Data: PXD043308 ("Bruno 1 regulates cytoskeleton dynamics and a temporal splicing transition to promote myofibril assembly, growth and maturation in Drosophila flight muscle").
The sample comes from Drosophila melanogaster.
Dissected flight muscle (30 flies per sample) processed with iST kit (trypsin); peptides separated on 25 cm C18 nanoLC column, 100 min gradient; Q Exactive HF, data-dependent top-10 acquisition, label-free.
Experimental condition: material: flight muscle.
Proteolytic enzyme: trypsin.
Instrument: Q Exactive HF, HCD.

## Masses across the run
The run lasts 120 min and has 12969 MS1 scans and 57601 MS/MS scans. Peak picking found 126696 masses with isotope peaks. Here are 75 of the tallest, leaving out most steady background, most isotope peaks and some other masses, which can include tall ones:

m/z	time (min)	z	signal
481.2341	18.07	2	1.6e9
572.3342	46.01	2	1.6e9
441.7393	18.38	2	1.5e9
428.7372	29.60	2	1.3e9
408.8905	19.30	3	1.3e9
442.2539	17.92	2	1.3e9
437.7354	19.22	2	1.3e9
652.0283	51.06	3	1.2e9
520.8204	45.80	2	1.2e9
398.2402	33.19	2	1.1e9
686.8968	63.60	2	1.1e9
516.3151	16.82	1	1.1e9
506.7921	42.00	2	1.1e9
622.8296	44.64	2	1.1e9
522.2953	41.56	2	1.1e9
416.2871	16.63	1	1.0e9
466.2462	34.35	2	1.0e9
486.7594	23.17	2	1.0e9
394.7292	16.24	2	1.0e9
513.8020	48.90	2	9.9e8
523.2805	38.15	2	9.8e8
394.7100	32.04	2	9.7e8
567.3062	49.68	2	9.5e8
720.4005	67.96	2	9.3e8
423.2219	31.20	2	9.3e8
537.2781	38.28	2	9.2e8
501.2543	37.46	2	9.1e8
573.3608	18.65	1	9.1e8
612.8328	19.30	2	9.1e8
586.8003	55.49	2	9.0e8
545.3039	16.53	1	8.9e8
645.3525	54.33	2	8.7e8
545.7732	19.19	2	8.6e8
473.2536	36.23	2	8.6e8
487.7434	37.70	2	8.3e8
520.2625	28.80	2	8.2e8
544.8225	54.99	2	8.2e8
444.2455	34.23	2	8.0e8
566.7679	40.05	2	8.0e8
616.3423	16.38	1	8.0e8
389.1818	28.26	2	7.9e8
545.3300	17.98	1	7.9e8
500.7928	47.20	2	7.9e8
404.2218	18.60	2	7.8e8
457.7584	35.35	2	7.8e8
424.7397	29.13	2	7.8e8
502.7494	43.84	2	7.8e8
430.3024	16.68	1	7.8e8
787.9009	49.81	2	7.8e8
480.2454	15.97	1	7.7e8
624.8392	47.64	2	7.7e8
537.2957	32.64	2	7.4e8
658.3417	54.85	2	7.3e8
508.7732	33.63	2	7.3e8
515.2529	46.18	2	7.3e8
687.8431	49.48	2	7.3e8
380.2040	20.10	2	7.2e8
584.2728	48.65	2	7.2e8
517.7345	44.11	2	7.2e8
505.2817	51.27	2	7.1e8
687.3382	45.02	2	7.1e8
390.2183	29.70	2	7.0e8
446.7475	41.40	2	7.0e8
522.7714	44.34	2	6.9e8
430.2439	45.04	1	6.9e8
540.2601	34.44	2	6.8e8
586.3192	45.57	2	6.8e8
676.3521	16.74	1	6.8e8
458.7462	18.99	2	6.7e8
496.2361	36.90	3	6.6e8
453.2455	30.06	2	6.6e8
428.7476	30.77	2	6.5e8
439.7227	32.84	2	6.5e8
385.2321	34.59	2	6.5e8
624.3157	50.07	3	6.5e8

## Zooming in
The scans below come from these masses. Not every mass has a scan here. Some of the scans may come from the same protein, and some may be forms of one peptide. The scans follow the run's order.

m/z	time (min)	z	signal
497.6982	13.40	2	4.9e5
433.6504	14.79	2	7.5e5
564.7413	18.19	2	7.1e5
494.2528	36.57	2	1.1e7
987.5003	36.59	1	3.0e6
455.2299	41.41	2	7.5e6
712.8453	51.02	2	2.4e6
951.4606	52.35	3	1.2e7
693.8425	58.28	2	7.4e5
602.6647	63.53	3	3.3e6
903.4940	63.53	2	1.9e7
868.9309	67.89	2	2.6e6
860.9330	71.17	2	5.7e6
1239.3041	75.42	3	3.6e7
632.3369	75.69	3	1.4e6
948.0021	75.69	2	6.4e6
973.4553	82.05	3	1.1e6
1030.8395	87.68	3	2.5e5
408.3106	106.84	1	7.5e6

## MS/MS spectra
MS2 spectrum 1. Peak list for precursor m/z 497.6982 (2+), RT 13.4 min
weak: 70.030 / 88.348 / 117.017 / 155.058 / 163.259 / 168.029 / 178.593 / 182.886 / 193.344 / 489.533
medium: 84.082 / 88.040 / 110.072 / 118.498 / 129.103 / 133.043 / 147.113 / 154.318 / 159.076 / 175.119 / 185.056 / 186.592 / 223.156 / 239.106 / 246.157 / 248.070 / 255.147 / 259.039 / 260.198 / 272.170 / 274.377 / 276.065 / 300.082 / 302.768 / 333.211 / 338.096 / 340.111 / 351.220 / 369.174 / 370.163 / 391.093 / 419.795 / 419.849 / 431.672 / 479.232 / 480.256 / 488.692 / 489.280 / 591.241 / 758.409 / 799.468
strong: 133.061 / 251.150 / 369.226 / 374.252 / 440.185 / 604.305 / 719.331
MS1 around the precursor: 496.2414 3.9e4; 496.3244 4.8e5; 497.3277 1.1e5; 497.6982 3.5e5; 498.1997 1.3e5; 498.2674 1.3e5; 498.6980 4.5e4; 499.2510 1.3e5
Top candidate: DC[Carbamidomethyl]DDDARK (high)
Protein: Proline dehydrogenase 1, mitochondrial (slgA, Q04499)
What each peak is: 147.113 -> y1 +K; 374.252 -> y3 +AR; 489.280 -> y4 +D; 604.305 -> y5 +D; 719.331 -> y6 +D; 440.185 -> y7++ +C[Carbamidomethyl]; 276.065 -> b2 +DC[Carbamidomethyl]; 391.093 -> b3 +D; 129.103 -> y1-H2O; 431.672 -> y7-NH3++; 88.040 -> a1; 248.070 -> a2; 488.692 -> prec-H2O++; 84.082 -> K-NH3 immonium; 133.043 -> C(cam) immonium

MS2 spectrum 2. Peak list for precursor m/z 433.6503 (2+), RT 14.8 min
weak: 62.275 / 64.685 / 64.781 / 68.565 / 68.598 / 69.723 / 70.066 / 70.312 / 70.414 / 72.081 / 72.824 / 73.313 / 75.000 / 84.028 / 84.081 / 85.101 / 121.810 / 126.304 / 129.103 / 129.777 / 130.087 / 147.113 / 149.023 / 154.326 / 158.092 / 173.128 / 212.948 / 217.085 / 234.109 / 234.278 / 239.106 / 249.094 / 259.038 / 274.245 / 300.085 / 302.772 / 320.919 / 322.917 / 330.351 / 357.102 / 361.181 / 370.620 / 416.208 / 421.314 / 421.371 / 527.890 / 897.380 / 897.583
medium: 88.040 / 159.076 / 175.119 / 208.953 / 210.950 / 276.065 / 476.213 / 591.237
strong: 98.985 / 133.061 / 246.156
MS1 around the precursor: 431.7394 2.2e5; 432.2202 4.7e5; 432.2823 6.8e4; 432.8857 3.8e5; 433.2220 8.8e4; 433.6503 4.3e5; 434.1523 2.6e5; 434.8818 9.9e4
Relative to scan 1, this peptide measures about 128.10 Da lighter. Recurring here: that scan's b2. Moved by the same mass: that scan's y3 to 246.156 (y2 here), y4 to 361.181 (y3 here), y5 to 476.213 (y4 here), y6 to 591.237 (y5 here).
Top candidate: DC[Carbamidomethyl]DDDAR (high)
Protein: Proline dehydrogenase 1, mitochondrial (slgA, Q04499)
What each peak is: 175.119 -> y1 +R; 246.156 -> y2 +A; 361.181 -> y3 +D; 476.213 -> y4 +D; 591.237 -> y5 +D; 276.065 -> b2 +DC[Carbamidomethyl]; 158.092 -> y1-NH3; 88.040 -> a1

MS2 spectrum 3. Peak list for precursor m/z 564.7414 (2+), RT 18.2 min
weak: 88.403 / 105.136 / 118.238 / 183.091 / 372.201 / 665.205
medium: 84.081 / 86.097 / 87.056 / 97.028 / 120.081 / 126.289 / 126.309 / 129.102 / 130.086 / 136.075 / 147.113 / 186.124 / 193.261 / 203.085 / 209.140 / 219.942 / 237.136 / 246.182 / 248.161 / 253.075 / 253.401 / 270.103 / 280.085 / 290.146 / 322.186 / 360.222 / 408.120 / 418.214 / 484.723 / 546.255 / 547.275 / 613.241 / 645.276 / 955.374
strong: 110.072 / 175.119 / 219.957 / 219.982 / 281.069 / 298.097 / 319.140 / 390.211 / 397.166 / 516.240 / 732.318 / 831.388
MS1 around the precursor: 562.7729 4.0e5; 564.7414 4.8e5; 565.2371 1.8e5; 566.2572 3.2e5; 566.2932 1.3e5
Top candidate: C[Carbamidomethyl]HVSEPEDR (high)
Protein: Dehydrogenase/reductase 4 (Dhrs4, Q9VRJ4)
What each peak is: 175.119 -> y1 +R; 290.146 -> y2 +D; 516.240 -> y4 +PE; 645.276 -> y5 +E; 732.318 -> y6 +S; 831.388 -> y7 +V; 484.723 -> y8++ +H; 298.097 -> b2 +C[Carbamidomethyl]H; 397.166 -> b3 +V; 613.241 -> b5 +SE; 280.085 -> b2-H2O; 270.103 -> a2; 209.140 -> int. HV-CO; 237.136 -> int. HV; 110.072 -> H immonium

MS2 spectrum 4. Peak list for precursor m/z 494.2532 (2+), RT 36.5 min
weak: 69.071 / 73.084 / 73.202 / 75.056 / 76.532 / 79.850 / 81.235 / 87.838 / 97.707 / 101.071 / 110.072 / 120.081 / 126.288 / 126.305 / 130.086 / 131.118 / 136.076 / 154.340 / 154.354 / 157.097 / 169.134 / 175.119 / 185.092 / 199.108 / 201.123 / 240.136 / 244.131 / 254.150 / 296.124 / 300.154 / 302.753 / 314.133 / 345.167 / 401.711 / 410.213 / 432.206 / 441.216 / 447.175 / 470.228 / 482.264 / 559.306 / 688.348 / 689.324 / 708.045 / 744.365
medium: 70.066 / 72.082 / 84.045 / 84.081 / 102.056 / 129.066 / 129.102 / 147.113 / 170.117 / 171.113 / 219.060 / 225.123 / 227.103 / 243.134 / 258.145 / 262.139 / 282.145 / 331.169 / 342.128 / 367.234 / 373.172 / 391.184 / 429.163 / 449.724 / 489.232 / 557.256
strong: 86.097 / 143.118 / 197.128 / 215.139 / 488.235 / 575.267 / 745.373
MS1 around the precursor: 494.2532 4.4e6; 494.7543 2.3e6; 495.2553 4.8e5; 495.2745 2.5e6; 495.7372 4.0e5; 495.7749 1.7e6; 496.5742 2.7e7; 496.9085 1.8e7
Top candidate: EIGISPEDK (high)
Protein: Proline dehydrogenase 1, mitochondrial (slgA, Q04499)
What each peak is: 147.113 -> y1 +K; 262.139 -> y2 +D; 391.184 -> y3 +E; 488.235 -> y4 +P; 575.267 -> y5 +S; 688.348 -> y6 +I; 745.373 -> y7 +G; 243.134 -> b2 +EI; 300.154 -> b3 +G; 129.102 -> y1-H2O; 130.086 -> y1-NH3; 244.131 -> y2-H2O; 373.172 -> y3-H2O; 470.228 -> y4-H2O; 557.256 -> y5-H2O; 225.123 -> b2-H2O; 282.145 -> b3-H2O; 482.264 -> b5-H2O; 102.056 -> a1; 215.139 -> a2; 143.118 -> int. IG-CO; 157.097 -> int. SP-CO; 171.113 -> int. IG; 185.092 -> int. SP; 199.108 -> int. PE-CO; 201.123 -> int. IS; 227.103 -> int. PE; 240.136 -> int. GIS-H2O; 258.145 -> int. GIS; 296.124 -> int. SPE-H2O; 314.133 -> int. SPE; 342.128 -> int. PED; 429.163 -> int. SPED; 70.066 -> P immonium; 84.045 -> E-H2O immonium; 84.081 -> K-NH3 immonium; 86.097 -> L/I immonium

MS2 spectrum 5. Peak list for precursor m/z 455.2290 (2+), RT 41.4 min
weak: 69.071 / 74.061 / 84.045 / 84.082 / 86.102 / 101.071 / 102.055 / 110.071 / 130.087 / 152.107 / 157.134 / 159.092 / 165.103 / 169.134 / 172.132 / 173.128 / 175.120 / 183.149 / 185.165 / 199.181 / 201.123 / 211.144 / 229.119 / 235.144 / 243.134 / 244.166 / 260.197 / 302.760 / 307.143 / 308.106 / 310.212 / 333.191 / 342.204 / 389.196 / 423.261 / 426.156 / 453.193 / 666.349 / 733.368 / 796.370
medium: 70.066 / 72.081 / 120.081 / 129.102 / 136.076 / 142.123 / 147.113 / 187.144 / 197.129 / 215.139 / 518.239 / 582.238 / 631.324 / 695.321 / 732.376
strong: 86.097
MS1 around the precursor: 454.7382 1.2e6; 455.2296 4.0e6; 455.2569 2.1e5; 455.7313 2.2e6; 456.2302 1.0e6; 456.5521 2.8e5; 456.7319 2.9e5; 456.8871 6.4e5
Top candidate: ITLEM[Oxidation]MR (low); else ITLEMM[Oxidation]R (low)
The doubt is over which residue is modified.
Protein: Proline dehydrogenase 1, mitochondrial (slgA, Q04499)
What each peak is under the best match: 175.120 -> y1 +R; 453.193 -> y3 +M[Oxidation]M; 582.238 -> y4 +E; 695.321 -> y5 +L; 796.370 -> y6 +T; 215.139 -> b2 +IT; 389.196 -> y3-CH4SO; 518.239 -> y4-CH4SO; 631.324 -> y5-CH4SO; 732.376 -> y6-CH4SO; 197.129 -> b2-H2O; 310.212 -> b3-H2O; 187.144 -> a2; 243.134 -> int. LE; 74.061 -> T immonium; 84.045 -> E-H2O immonium; 86.097 -> L/I immonium; 102.055 -> E immonium

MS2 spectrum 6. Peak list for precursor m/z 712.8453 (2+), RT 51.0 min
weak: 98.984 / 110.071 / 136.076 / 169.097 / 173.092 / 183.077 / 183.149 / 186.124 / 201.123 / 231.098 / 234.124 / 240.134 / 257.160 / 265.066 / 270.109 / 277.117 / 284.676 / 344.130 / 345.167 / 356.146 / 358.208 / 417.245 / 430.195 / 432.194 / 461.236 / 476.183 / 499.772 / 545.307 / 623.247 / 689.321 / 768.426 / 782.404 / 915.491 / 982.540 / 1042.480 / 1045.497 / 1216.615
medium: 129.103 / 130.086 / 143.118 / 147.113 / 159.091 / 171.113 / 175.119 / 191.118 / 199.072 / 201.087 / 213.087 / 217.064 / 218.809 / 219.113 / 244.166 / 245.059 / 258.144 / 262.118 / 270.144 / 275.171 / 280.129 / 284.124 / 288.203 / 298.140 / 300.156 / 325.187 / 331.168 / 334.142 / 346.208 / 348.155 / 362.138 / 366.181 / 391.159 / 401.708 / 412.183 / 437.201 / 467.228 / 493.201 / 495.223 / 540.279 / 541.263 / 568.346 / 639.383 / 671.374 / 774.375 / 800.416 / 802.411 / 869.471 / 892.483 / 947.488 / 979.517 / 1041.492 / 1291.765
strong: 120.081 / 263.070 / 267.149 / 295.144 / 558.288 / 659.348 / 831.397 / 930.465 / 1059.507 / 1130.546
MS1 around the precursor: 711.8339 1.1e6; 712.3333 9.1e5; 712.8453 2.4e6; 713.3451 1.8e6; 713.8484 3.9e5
Top candidate: FFAEVGDNQELR (high)
Protein: IP18102p (CG17041, A2RVI0)
What each peak is: 175.119 -> y1 +R; 288.203 -> y2 +L; 417.245 -> y3 +E; 545.307 -> y4 +Q; 659.348 -> y5 +N; 774.375 -> y6 +D; 831.397 -> y7 +G; 930.465 -> y8 +V; 1059.507 -> y9 +E; 1130.546 -> y10 +A; 295.144 -> b2 +FF; 366.181 -> b3 +A; 495.223 -> b4 +E; 1041.492 -> y9-H2O; 1042.480 -> y9-NH3; 267.149 -> a2; 467.228 -> a4; 173.092 -> int. AE-CO; 183.077 -> int. AE-H2O; 191.118 -> int. FA-CO; 201.087 -> int. AE; 219.113 -> int. FA; 300.156 -> int. AEV; 348.155 -> int. FAE; 120.081 -> F immonium
Likely also present: M[Oxidation]DVNFEIPDAQK [z=2] - 147.113 -> y1; 263.070 -> b2; 275.171 -> y2; 346.208 -> y3; 362.138 -> b3; 461.236 -> y4; 476.183 -> b4; 558.288 -> y5; 623.247 -> b5; 671.374 -> y6; 800.416 -> y7; 947.488 -> y8

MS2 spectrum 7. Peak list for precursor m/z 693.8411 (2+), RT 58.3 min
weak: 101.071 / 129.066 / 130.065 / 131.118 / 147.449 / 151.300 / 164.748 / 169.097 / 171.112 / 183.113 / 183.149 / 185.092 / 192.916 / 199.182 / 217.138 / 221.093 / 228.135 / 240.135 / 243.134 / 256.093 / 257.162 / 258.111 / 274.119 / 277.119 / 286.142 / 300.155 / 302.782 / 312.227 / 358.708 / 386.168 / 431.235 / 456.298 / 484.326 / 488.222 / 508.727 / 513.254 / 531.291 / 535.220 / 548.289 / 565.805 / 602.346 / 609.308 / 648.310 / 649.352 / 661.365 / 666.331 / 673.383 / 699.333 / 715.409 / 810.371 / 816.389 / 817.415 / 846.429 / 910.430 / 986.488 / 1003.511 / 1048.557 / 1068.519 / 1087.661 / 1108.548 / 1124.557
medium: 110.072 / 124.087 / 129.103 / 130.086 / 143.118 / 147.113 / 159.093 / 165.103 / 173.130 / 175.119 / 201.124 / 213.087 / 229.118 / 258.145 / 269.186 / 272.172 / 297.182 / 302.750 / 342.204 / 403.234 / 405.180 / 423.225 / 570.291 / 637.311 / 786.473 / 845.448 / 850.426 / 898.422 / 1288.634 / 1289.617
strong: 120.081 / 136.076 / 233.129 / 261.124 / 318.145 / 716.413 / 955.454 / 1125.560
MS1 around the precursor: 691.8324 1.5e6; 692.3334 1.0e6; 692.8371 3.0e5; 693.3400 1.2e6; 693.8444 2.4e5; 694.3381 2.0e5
Top candidate: unknown

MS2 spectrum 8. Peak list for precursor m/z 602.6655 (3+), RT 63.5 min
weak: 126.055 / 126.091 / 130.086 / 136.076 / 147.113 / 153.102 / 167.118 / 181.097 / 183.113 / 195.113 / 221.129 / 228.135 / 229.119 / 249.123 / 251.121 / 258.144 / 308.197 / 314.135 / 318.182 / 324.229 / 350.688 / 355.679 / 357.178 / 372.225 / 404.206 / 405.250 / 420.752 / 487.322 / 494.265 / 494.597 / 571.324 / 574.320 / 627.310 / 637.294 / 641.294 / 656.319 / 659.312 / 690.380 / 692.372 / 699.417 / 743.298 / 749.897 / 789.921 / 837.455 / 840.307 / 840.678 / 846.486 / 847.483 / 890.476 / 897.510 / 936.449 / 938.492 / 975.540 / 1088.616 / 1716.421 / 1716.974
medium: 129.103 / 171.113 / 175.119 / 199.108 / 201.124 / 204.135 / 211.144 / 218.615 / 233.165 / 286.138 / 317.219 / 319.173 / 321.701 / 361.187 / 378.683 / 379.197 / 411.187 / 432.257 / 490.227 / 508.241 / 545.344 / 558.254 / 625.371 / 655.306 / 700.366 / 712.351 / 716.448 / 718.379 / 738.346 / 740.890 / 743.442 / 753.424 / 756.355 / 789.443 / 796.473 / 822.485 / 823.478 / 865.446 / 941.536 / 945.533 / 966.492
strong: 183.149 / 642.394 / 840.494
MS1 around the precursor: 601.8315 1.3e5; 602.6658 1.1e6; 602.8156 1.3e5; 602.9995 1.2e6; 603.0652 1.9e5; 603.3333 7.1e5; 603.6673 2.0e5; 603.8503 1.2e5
Top candidate: PLPPPSEFTPTPLLGSR (high)
Protein: IP18102p (CG17041, A2RVI0)
What each peak is: 175.119 -> y1 +R; 319.173 -> y3 +GS; 432.257 -> y4 +L; 545.344 -> y5 +L; 642.394 -> y6 +P; 321.701 -> y6++; 743.442 -> y7 +T; 372.225 -> y7++; 840.494 -> y8 +P; 420.752 -> y8++; 941.536 -> y9 +T; 1088.616 -> y10 +F; 749.897 -> y14++; 211.144 -> b2 +PL; 308.197 -> b3 +P; 405.250 -> b4 +P; 718.379 -> b7 +PSE; 865.446 -> b8 +F; 966.492 -> b9 +T; 625.371 -> y6-NH3; 822.485 -> y8-H2O; 692.372 -> y13-H2O++; 740.890 -> y14-H2O++; 571.324 -> b6-H2O; 700.366 -> b7-H2O; 183.149 -> a2; 690.380 -> a7; 837.455 -> a8; 167.118 -> int. PP-CO; 171.113 -> int. LG; 181.097 -> int. TP-H2O; 195.113 -> int. PP; 199.108 -> int. TP; 221.129 -> int. FT-CO; 249.123 -> int. FT; 258.144 -> int. LGS; 314.135 -> int. PSE; 324.229 -> int. PLL; 379.197 -> int. PPPS; 411.187 -> int. PPSE; 508.241 -> int. PPPSE; 558.254 -> int. PPSEF; 655.306 -> int. PPPSEF

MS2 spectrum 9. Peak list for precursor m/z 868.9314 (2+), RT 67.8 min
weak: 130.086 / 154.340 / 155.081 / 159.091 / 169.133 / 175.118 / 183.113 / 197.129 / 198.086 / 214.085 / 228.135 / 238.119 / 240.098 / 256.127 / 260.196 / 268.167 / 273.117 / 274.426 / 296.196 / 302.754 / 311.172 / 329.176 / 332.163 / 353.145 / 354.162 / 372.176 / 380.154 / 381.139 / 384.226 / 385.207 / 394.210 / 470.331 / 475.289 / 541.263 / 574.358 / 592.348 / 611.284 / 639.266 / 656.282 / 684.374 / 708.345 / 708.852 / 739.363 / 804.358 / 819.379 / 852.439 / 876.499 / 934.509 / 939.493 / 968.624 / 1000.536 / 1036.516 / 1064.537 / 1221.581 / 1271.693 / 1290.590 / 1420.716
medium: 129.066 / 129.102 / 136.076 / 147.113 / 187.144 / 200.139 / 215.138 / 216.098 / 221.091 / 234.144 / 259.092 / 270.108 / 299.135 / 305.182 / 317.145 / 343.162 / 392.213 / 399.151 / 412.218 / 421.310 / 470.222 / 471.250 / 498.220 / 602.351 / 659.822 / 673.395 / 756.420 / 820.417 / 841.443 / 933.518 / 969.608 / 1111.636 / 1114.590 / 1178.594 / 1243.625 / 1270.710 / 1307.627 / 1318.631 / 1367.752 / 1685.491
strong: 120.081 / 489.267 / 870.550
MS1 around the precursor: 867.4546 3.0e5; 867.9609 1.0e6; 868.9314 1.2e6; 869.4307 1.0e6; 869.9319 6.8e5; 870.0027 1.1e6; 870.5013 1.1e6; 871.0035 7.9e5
Top candidate: TNTIENMLM[Oxidation]ALPSASK (high)
Protein: IP18102p (CG17041, A2RVI0)
What each peak is: 147.113 -> y1 +K; 234.144 -> y2 +S; 305.182 -> y3 +A; 392.213 -> y4 +S; 489.267 -> y5 +P; 602.351 -> y6 +L; 673.395 -> y7 +A; 820.417 -> y8 +M[Oxidation]; 933.518 -> y9 +L; 1064.537 -> y10 +M; 1178.594 -> y11 +N; 1307.627 -> y12 +E; 1420.716 -> y13 +I; 216.098 -> b2 +TN; 317.145 -> b3 +T; 804.358 -> b7; 129.102 -> y1-H2O; 130.086 -> y1-NH3; 471.250 -> y5-H2O; 756.420 -> y8-CH4SO; 1114.590 -> y11-CH4SO; 1290.590 -> y12-NH3; 198.086 -> b2-H2O; 299.135 -> b3-H2O; 412.218 -> b4-H2O; 541.263 -> b5-H2O; 656.282 -> b6-NH3; 187.144 -> int. TI-CO; 197.129 -> int. TI-H2O; 215.138 -> int. TI; 238.119 -> int. PSA-H2O; 256.127 -> int. PSA; 332.163 -> int. LM[Oxidation]A; 343.162 -> int. PSAS

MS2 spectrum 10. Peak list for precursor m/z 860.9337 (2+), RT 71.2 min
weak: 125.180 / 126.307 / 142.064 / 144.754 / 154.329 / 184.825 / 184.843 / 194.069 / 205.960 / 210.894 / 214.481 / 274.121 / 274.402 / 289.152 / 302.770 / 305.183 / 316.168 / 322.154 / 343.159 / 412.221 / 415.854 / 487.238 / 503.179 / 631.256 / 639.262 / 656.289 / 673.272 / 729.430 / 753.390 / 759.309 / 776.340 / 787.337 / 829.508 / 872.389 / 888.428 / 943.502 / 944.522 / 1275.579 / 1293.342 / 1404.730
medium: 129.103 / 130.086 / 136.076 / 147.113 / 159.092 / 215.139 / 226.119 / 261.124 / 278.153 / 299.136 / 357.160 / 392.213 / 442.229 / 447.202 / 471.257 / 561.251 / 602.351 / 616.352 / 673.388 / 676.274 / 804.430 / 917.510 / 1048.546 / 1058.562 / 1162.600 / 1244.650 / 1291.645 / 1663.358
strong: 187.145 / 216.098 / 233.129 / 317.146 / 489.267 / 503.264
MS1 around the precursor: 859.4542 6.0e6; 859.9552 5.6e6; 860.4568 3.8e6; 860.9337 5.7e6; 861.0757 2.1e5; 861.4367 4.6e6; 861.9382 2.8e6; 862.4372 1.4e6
Relative to scan 9, this peptide measures about 16.00 Da lighter. Shared peaks include scan 9's b2, b3, y1, y3, y4, y5, y6 and y7. Shifted by that mass: scan 9's y8 to 804.430, y9 to 917.510, y10 to 1048.546, y11 to 1162.600, y12 to 1291.645.
Top candidate: TNTIENMLMALPSASK (high)
Protein: IP18102p (CG17041, A2RVI0)
What each peak is: 147.113 -> y1 +K; 305.183 -> y3 +AS; 392.213 -> y4 +S; 489.267 -> y5 +P; 602.351 -> y6 +L; 673.388 -> y7 +A; 804.430 -> y8 +M; 917.510 -> y9 +L; 1048.546 -> y10 +M; 1162.600 -> y11 +N; 1291.645 -> y12 +E; 1404.730 -> y13 +I; 753.390 -> y14++ +T; 216.098 -> b2 +TN; 317.146 -> b3 +T; 129.103 -> y1-H2O; 130.086 -> y1-NH3; 471.257 -> y5-H2O; 299.136 -> b3-H2O; 412.221 -> b4-H2O; 656.289 -> b6-NH3; 787.337 -> b7-NH3; 289.152 -> a3; 187.145 -> int. TI-CO; 215.139 -> int. TI; 316.168 -> int. LMA; 343.159 -> int. PSAS

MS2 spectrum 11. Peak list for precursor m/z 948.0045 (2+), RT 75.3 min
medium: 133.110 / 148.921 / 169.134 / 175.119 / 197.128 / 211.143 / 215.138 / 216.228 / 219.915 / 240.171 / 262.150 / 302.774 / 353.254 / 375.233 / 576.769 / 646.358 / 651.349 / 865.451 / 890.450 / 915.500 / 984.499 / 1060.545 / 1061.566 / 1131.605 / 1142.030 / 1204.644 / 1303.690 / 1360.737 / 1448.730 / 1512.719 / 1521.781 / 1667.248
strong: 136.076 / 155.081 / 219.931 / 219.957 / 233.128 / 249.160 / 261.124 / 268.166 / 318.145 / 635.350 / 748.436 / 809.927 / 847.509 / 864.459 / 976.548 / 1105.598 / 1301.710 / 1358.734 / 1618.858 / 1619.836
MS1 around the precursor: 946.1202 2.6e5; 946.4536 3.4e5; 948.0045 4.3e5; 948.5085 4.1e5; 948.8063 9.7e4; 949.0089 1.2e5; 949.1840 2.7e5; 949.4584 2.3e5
Top candidate: YIPYGPVEEVLPYLSR (high)
Protein: Proline dehydrogenase 1, mitochondrial (slgA, Q04499)
What each peak is: 175.119 -> y1 +R; 262.150 -> y2 +S; 375.233 -> y3 +L; 635.350 -> y5 +PY; 748.436 -> y6 +L; 847.509 -> y7 +V; 976.548 -> y8 +E; 1105.598 -> y9 +E; 1204.644 -> y10 +V; 1301.710 -> y11 +P; 651.349 -> y11++; 1358.734 -> y12 +G; 1521.781 -> y13 +Y; 1618.858 -> y14 +P; 809.927 -> y14++; 249.160 -> a2; 155.081 -> int. GP; 169.134 -> int. PV-CO; 197.128 -> int. PV; 211.143 -> int. IP; 233.128 -> int. PY-CO; 261.124 -> int. PY; 318.145 -> int. PYG; 136.076 -> Y immonium

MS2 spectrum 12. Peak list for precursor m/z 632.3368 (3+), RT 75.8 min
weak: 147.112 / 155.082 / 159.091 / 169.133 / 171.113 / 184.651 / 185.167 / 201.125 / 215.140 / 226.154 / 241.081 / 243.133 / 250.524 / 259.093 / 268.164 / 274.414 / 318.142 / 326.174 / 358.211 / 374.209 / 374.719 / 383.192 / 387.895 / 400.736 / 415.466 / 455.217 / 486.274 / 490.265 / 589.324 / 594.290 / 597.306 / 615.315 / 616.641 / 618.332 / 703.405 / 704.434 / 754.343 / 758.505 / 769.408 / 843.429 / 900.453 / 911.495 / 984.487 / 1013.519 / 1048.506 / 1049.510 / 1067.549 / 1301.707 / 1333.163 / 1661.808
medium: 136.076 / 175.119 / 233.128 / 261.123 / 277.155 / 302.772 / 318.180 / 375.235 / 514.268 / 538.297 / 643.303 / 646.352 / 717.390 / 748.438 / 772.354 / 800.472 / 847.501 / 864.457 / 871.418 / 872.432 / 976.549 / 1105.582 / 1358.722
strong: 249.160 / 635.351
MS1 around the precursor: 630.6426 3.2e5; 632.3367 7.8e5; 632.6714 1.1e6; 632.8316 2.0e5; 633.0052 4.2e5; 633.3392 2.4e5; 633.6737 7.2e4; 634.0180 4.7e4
The same neutral mass as scan 11, at another charge. The peaks in common include that scan's y3, y5, y6, y7, y8, y9, y11 and y12.
Top candidate: YIPYGPVEEVLPYLSR (high)
Protein: Proline dehydrogenase 1, mitochondrial (slgA, Q04499)
What each peak is: 175.119 -> y1 +R; 375.235 -> y3 +LS; 538.297 -> y4 +Y; 635.351 -> y5 +P; 318.180 -> y5++; 748.438 -> y6 +L; 374.719 -> y6++; 847.501 -> y7 +V; 976.549 -> y8 +E; 1105.582 -> y9 +E; 1301.707 -> y11 +PV; 1358.722 -> y12 +G; 277.155 -> b2 +YI; 374.209 -> b3 +P; 594.290 -> b5 +YG; 1048.506 -> b9; 358.211 -> y3-NH3; 618.332 -> y5-NH3; 249.160 -> a2; 155.082 -> int. GP; 201.125 -> int. LS; 233.128 -> int. PY-CO; 241.081 -> int. EE-H2O; 259.093 -> int. EE; 261.123 -> int. PY; 318.142 -> int. PYG; 326.174 -> int. PVE; 383.192 -> int. GPVE; 455.217 -> int. PVEE; 514.268 -> int. PYGPV; 136.076 -> Y immonium; 1049.510 -> b9 isotope

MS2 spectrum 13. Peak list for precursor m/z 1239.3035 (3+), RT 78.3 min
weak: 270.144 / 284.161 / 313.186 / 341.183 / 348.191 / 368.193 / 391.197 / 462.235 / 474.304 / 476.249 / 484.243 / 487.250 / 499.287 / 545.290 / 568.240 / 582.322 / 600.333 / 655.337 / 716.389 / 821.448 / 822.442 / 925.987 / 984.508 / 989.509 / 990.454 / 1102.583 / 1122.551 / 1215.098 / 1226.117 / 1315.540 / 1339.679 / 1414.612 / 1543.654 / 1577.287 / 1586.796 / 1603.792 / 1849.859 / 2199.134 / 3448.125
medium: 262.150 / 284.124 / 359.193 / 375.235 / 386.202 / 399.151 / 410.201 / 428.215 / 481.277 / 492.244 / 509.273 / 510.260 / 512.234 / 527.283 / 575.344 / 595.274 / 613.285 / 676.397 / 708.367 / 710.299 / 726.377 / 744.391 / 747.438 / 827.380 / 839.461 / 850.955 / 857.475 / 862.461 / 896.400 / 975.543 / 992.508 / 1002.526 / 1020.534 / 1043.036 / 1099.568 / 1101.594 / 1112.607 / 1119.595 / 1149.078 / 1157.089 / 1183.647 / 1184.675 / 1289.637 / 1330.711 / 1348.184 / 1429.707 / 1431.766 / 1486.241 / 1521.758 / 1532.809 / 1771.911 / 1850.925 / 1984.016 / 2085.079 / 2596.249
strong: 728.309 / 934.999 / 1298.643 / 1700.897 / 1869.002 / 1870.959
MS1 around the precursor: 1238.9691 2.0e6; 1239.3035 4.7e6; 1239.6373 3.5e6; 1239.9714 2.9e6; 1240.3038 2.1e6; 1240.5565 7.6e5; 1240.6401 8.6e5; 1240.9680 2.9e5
Top candidate: not identified
Seems to contain ions of: GSITSVQAIYVPADDLTDPAPATTFAHLDATTVLSR [z=3] - 262.150 -> y2; 359.193 -> b4; 375.235 -> y3; 474.304 -> y4; 545.290 -> b6; 676.397 -> y6; 744.391 -> b8; 747.438 -> y7; 857.475 -> b9; 862.461 -> y8; 975.543 -> y9; 1020.534 -> b10; 1112.607 -> y10; 1183.647 -> y11; 1330.711 -> y12; 1431.766 -> y13; 1532.809 -> y14; 1700.897 -> y16; 1984.016 -> y19

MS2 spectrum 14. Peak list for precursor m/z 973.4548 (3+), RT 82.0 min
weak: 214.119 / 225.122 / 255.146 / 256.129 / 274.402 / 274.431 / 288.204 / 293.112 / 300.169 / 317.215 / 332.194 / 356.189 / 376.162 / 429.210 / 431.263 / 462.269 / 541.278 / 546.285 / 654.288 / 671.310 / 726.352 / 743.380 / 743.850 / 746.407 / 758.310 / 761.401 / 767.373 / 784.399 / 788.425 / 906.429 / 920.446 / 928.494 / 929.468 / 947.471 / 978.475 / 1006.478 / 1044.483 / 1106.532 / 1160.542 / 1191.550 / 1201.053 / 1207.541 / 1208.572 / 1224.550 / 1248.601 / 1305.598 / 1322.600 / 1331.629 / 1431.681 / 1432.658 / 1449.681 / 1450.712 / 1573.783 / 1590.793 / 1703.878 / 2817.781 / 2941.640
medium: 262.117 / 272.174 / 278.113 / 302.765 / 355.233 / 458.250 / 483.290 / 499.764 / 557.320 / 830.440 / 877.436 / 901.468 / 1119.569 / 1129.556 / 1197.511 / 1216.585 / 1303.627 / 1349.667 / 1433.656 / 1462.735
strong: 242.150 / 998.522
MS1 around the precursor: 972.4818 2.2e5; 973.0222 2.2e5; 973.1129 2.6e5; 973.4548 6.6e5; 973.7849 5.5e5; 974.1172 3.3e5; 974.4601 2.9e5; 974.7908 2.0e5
Top candidate: unassigned

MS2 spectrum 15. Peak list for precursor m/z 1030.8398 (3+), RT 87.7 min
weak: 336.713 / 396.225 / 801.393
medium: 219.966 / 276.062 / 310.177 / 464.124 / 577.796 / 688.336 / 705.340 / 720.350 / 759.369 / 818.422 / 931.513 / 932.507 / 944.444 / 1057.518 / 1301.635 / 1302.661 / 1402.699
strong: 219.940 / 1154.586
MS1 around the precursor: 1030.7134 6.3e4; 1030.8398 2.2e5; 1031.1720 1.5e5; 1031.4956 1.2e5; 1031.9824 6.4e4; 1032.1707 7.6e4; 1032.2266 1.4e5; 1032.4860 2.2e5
Top candidate: VIC[Carbamidomethyl]FGQLLGM[Oxidation]C[Carbamidomethyl]DYITFPLGQAGYSAYK isolated at M+2 (fairly high)
Protein: Proline dehydrogenase 1, mitochondrial (slgA, Q04499)
What each peak is: 310.177 -> y2 +YK; 688.336 -> y6; 759.369 -> y7 +A; 944.444 -> y9 +GQ; 1154.586 -> y11 +PL; 577.796 -> y11++; 1402.699 -> y13 +TF; 705.340 -> b6; 818.422 -> b7 +L; 931.513 -> b8 +L; 801.393 -> b7-NH3; 276.062 -> int. C[Carbamidomethyl]D; 396.225 -> int. PLGQ

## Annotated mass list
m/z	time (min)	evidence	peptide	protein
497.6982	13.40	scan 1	DC[Carbamidomethyl]DDDARK	slgA
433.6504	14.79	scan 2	DC[Carbamidomethyl]DDDAR	slgA
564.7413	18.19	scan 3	C[Carbamidomethyl]HVSEPEDR	Dhrs4
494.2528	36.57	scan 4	EIGISPEDK	slgA
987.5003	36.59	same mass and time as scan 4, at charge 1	EIGISPEDK	slgA
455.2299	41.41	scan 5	ITLEM[Oxidation]MR (site uncertain)	slgA
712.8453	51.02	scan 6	FFAEVGDNQELR	IP18102p (A2RVI0)
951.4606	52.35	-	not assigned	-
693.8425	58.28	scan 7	not assigned	-
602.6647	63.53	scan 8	PLPPPSEFTPTPLLGSR	IP18102p (A2RVI0)
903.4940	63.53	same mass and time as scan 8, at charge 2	PLPPPSEFTPTPLLGSR	IP18102p (A2RVI0)
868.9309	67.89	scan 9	TNTIENMLM[Oxidation]ALPSASK	IP18102p (A2RVI0)
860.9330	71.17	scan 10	TNTIENMLMALPSASK	IP18102p (A2RVI0)
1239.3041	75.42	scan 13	not assigned	-
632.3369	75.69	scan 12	YIPYGPVEEVLPYLSR	slgA
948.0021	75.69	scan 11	YIPYGPVEEVLPYLSR	slgA
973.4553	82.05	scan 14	not assigned	-
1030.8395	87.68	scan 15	VIC[Carbamidomethyl]FGQLLGM[Oxidation]C[Carbamidomethyl]DYITFPLGQAGYSAYK isolated at M+2	slgA
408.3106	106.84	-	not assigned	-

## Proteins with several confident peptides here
- Scans 1, 2, 4, 5, 11, 12 and 15: 6 peptides of Proline dehydrogenase 1, mitochondrial (slgA, Q04499). These scans cover residues 461-467, 558-565 and 587-638 of its 681 residues.
- Scans 6, 8, 9 and 10: 3 peptides of IP18102p (CG17041, A2RVI0). These scans cover residues 145-161 and 222-249 of its 251 residues.